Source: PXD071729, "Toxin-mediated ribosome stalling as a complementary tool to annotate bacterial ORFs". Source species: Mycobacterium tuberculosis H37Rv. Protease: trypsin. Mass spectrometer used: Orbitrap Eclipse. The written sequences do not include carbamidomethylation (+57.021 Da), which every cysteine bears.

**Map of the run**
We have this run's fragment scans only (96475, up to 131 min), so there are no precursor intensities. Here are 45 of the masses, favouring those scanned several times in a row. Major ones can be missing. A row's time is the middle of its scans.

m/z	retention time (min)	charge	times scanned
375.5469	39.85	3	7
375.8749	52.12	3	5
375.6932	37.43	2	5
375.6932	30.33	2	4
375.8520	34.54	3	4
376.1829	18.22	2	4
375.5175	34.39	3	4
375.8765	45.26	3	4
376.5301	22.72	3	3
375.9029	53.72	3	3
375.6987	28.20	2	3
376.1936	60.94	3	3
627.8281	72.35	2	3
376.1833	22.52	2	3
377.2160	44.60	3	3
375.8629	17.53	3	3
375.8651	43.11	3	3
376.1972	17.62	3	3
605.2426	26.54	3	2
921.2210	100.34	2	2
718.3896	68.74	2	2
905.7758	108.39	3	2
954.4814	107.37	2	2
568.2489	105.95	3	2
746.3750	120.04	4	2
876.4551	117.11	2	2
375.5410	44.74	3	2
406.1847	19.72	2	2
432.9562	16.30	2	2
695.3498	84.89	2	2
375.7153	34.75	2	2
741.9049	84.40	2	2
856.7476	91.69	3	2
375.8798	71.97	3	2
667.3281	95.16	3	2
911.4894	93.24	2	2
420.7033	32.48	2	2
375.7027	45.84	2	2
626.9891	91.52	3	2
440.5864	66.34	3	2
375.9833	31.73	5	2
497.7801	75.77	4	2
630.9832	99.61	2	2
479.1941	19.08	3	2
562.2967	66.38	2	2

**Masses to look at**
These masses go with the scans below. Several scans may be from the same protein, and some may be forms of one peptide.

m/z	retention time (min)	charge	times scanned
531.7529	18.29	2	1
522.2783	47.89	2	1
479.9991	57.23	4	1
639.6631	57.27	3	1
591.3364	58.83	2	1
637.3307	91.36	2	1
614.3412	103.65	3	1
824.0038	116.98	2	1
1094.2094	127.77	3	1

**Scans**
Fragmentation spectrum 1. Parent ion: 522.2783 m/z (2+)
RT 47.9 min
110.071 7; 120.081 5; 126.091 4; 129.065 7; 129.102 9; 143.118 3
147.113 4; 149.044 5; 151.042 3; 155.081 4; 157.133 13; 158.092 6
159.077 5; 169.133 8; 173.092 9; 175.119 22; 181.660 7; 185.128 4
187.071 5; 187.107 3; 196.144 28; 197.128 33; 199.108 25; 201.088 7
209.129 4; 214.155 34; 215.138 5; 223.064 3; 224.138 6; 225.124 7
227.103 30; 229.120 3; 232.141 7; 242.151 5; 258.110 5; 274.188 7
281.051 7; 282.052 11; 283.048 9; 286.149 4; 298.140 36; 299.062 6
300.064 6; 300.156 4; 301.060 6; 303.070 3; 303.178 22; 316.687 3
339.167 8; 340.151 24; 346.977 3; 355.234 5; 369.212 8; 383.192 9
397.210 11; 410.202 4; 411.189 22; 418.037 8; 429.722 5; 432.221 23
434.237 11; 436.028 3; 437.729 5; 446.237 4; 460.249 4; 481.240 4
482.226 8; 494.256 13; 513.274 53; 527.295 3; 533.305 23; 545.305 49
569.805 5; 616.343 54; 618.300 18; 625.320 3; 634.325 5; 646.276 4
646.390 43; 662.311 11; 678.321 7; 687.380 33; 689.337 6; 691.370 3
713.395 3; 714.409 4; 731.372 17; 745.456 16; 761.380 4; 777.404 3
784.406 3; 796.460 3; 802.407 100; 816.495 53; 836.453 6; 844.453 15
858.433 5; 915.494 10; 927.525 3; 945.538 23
Peptide call: QIDAALEAGR
Conf.: very strong, 99%
Peak identities: 802.407 y_8, 616.343 y_6, 513.274 p-H2O++, 545.305 y_5, 214.155 a_2, 687.380 y_7, 340.151 b_3-NH3, 432.221 y_4, 411.189 b_4-NH3, 303.178 y_3, 175.119 y_1, 157.133 internal AL-CO, 915.494 y_9, 173.092 internal EA-CO, 339.167 b_3-H2O, 482.226 b_5-NH3, 225.124 b_2-NH3, 232.141 y_2, 129.065 internal AG, 201.088 internal EA, 224.138 b_2-H2O, 158.092 y_1-NH3, 258.110 internal DAA, 187.071 internal DA, 242.151 b_2, 159.077 internal DA-CO, 410.202 b_4-H2O, 481.240 b_5-H2O, 185.128 internal AL, 300.156 internal IDA, 286.149 y_3-NH3, 527.295 y_5-H2O, 229.120 internal ID
Another precursor seems to contribute: PEAVIVSTAR, charge 2, m/z 521.80; its peaks: 227.103 b_2, 298.140 b_3, 397.210 b_4, 434.237 y_4, 533.305 y_5, 646.390 y_6, 745.456 y_7, 816.495 y_8, 945.538 y_9

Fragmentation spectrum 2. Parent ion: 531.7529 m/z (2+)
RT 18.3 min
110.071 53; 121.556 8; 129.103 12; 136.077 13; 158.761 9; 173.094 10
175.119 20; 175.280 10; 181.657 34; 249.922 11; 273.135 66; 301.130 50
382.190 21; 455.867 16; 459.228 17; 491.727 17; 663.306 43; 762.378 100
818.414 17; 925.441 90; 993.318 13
Peptide call: HYVSAQSDR
Conf.: very strong, 99%
Peak identities: 762.378 y_7, 925.441 y_8, 273.135 a_2, 110.071 H immonium, 301.130 b_2, 663.306 y_6, 382.190 b_3-H2O, 175.119 y_1, 136.077 Y immonium

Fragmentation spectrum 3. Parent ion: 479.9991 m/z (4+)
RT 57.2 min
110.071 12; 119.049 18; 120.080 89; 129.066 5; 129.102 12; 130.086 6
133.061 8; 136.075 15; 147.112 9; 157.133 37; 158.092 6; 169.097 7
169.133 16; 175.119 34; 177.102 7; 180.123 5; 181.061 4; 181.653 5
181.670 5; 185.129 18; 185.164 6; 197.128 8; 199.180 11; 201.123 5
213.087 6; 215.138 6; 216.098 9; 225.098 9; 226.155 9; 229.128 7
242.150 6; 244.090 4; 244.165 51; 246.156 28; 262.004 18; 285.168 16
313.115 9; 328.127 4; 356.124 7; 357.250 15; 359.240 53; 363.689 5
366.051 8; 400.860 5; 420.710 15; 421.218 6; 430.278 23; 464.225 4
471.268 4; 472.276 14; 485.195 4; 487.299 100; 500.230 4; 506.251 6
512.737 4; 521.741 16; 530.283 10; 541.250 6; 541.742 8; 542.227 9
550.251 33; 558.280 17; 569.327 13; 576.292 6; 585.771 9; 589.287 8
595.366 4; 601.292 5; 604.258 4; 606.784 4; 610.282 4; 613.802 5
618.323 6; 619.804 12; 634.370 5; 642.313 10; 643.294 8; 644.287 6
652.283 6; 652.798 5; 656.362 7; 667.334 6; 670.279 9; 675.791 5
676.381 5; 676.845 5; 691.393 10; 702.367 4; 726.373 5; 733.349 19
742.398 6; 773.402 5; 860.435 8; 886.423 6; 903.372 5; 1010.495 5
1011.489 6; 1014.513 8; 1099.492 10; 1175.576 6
Peptide call: LAPVSHHPANSDGFGALAR
Conf.: very strong, 99%
Peak identities: 487.299 y_5, 120.080 F immonium, 359.240 y_3, 157.133 a_2, 175.119 y_1, 246.156 y_2, 430.278 y_4, 185.129 b_2, 558.280 internal PVSHH, 110.071 H immonium, 642.313 b_13++, 691.393 y_7, 229.128 y_2-NH3, 158.092 y_1-NH3, 242.150 internal GAL, 1175.576 y_12, 421.218 internal PVSH, 742.398 b_7, 613.802 b_12++, 634.370 y_6, 180.123 y_3++

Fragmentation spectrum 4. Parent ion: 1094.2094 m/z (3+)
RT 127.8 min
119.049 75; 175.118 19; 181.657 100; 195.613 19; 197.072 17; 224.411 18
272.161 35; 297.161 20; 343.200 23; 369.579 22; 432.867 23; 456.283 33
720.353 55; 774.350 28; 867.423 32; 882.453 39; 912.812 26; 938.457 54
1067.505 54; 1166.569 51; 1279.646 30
Peptide call: TAVIAPPVETTSAVQEYDELVEAFSETLDR
Conf.: strong, 90%
Peak identities: 720.353 y_6, 1067.505 y_9, 938.457 y_8, 1166.569 y_10, 272.161 b_3, 456.283 b_5, 867.423 y_7, 1279.646 y_11, 175.118 y_1

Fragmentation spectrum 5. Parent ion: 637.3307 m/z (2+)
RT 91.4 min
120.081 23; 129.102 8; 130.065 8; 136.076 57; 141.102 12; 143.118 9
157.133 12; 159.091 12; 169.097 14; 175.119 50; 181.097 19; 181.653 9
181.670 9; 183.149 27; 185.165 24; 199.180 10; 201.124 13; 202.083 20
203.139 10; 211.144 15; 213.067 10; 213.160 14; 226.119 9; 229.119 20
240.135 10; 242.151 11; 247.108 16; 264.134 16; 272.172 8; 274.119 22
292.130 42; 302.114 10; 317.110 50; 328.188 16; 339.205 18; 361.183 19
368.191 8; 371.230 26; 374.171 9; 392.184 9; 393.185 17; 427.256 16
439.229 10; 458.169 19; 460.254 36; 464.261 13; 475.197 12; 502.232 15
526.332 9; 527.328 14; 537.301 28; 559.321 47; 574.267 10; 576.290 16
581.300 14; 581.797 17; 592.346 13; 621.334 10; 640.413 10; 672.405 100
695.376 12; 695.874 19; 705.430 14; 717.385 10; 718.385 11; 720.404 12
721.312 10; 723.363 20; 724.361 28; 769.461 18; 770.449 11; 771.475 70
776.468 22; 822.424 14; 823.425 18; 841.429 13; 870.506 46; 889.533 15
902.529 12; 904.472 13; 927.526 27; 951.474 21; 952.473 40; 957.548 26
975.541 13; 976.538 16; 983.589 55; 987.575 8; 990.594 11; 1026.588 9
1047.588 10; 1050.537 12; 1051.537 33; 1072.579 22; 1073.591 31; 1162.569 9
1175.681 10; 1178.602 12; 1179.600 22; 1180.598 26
Peptide call: SNDWVLVVADR
Conf.: very strong, 99%
Peak identities: 672.405 y_6, 771.475 y_7, 317.110 b_3, 175.119 y_1, 559.321 y_5, 460.254 y_4, 957.548 y_8, 1072.579 y_9, 202.083 b_2, 361.183 y_3, 159.091 W immonium
Another precursor seems to contribute: QYVEPIQVEVFHYTR, charge 3, m/z 636.66; its peaks: 292.130 b_2, 439.229 y_3, 576.290 y_4, 723.363 y_5, 822.424 y_6, 951.474 y_7, 1050.537 y_8, 1178.602 y_9

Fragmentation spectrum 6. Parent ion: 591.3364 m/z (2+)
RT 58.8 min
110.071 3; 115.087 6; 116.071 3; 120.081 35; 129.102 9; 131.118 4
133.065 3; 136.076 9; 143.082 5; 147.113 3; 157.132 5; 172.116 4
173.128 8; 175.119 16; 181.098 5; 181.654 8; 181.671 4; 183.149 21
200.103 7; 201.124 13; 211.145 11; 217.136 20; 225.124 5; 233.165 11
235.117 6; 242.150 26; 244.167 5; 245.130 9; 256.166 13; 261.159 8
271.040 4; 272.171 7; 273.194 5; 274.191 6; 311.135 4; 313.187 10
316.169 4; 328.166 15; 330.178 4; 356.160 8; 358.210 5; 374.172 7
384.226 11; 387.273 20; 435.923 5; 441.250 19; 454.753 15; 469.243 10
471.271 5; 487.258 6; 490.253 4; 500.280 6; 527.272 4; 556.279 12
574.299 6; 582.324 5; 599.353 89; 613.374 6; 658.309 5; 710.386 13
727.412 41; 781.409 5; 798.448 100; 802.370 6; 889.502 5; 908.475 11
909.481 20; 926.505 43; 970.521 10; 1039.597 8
Peptide call: AALQAQPDLVR
Conf.: very strong, 99%
Peak identities: 798.448 y_7, 599.353 y_5, 926.505 y_8, 727.412 y_6, 242.150 internal LQ, 387.273 y_3, 909.481 y_8-NH3, 441.250 internal LQAQ, 175.119 y_1, 454.753 y_8-H2O++, 256.166 b_3, 710.386 y_6-NH3, 384.226 b_4, 313.187 internal ALQ, 1039.597 y_9, 200.103 internal QA, 115.087 a_2, 274.191 y_2, 143.082 b_2

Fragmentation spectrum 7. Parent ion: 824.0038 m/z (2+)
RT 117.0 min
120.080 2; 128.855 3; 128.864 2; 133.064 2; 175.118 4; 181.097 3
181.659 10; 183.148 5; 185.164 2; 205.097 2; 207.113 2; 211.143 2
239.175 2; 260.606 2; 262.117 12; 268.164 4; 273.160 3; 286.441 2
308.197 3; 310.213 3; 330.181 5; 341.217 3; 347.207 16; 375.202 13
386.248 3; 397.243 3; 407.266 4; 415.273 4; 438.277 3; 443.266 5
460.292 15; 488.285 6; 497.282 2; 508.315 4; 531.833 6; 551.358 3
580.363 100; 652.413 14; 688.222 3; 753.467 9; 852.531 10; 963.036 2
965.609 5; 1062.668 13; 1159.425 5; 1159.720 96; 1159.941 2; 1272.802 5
Peptide call: GFGLLPPIVTPPGLLR
Conf.: very strong, 99%
Peak identities: 580.363 y_11++, 1159.720 y_11, 347.207 a_4, 460.292 a_5, 652.413 y_6, 1062.668 y_10, 375.202 b_4, 262.117 b_3, 852.531 y_8, 753.467 y_7, 488.285 b_5, 531.833 y_10++, 1272.802 y_12, 965.609 y_9, 183.148 internal LP-CO, 407.266 internal PPIV, 508.315 internal PPIVT, 268.164 internal PGL, 175.118 y_1, 308.197 internal LPP, 310.213 internal PIV, 120.080 F immonium, 211.143 internal LP, 205.097 b_2

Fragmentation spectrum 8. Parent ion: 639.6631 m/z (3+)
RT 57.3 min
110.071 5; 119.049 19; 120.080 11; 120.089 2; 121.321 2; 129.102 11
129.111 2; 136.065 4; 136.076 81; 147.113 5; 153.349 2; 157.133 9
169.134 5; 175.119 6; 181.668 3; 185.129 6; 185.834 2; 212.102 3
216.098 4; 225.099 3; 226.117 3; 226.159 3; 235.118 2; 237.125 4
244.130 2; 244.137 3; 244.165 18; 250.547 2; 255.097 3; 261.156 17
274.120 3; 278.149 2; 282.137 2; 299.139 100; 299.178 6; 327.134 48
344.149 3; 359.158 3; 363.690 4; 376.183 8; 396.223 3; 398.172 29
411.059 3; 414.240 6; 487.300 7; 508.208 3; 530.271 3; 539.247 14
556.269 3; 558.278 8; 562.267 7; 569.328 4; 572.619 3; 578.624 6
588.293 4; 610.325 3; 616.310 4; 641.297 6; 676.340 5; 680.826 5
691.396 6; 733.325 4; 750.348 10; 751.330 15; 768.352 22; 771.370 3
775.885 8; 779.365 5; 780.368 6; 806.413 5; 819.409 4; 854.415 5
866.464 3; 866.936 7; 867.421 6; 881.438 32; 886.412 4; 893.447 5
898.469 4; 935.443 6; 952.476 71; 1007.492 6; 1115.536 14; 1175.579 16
The same neutral mass as scan 3, in a different charge state and at about the same time. The peaks in common include that scan's b_2, y_1, y_5, y_7 and y_12.
Peptide call: LAPVSHHPANSDGFGALAR
Conf.: strong, 90%
Peak identities: 1175.579 y_12, 120.080 F immonium, 157.133 a_2, 487.300 y_5, 866.936 y_17++, 1007.492 y_10, 185.129 b_2, 691.396 y_7, 175.119 y_1, 893.447 y_9, 110.071 H immonium, 806.413 y_8, 588.293 y_12++

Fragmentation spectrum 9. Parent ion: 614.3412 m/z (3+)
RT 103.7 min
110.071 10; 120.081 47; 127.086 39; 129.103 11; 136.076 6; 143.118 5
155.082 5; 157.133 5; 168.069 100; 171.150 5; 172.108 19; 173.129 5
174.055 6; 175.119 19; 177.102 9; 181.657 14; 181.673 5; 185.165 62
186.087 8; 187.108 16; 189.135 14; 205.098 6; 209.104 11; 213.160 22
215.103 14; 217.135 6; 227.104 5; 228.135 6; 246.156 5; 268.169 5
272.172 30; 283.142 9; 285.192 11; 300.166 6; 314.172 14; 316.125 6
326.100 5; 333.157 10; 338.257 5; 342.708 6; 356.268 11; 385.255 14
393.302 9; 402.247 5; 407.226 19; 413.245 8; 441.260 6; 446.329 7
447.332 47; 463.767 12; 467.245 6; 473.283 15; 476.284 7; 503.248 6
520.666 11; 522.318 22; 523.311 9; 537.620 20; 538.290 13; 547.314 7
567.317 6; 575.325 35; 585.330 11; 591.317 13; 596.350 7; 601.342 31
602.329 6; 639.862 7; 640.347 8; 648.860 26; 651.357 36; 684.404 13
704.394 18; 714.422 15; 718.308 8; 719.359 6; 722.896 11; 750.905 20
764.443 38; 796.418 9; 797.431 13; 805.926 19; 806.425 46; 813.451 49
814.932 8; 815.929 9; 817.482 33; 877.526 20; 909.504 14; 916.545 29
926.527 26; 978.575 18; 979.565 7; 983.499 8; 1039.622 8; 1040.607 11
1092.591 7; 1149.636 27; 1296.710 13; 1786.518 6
Peptide call: LVQGFFGNTLIEHLPR
Conf.: very strong, 99%
Peak identities: 185.165 a_2, 120.081 F immonium, 806.425 y_14-NH3++, 764.443 y_6, 651.357 y_5, 575.325 y_10++, 272.172 y_2, 1149.636 y_10, 648.860 y_11++, 522.318 y_4, 213.160 b_2, 877.526 y_7, 750.905 y_13++, 175.119 y_1, 805.926 y_14-H2O++, 978.575 y_8, 385.255 y_3, 1296.710 y_11, 110.071 H immonium, 333.157 internal QGF, 640.347 y_11-NH3++, 814.932 y_14++

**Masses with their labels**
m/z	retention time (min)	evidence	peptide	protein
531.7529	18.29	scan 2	HYVSAQSDR	Rv2565 (or a close relative)
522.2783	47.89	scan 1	QIDAALEAGR	Rv2565 (or a close relative)
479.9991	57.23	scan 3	LAPVSHHPANSDGFGALAR	Rv2565 (or a close relative)
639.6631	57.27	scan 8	LAPVSHHPANSDGFGALAR	Rv2565 (or a close relative)
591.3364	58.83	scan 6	AALQAQPDLVR	Rv2565 (or a close relative)
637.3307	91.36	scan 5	SNDWVLVVADR	Rv2565 (or a close relative)
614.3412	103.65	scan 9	LVQGFFGNTLIEHLPR	Rv2565 (or a close relative)
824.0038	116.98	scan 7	GFGLLPPIVTPPGLLR	Rv2565 (or a close relative)
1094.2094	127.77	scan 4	TAVIAPPVETTSAVQEYDELVEAFSETLDR	Rv2565 (or a close relative)

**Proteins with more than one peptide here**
- Scans 1, 2, 3, 4, 5, 6, 7, 8 and 9: 8 peptides of Uncharacterized NTE family protein Rv2565 (Rv2565, P9WIY7). These scans cover residues 183-212, 216-226, 234-242, 282-300, 393-408, 490-505, 559-568 and 573-583 of its 583 residues. Each could also come from a close relative.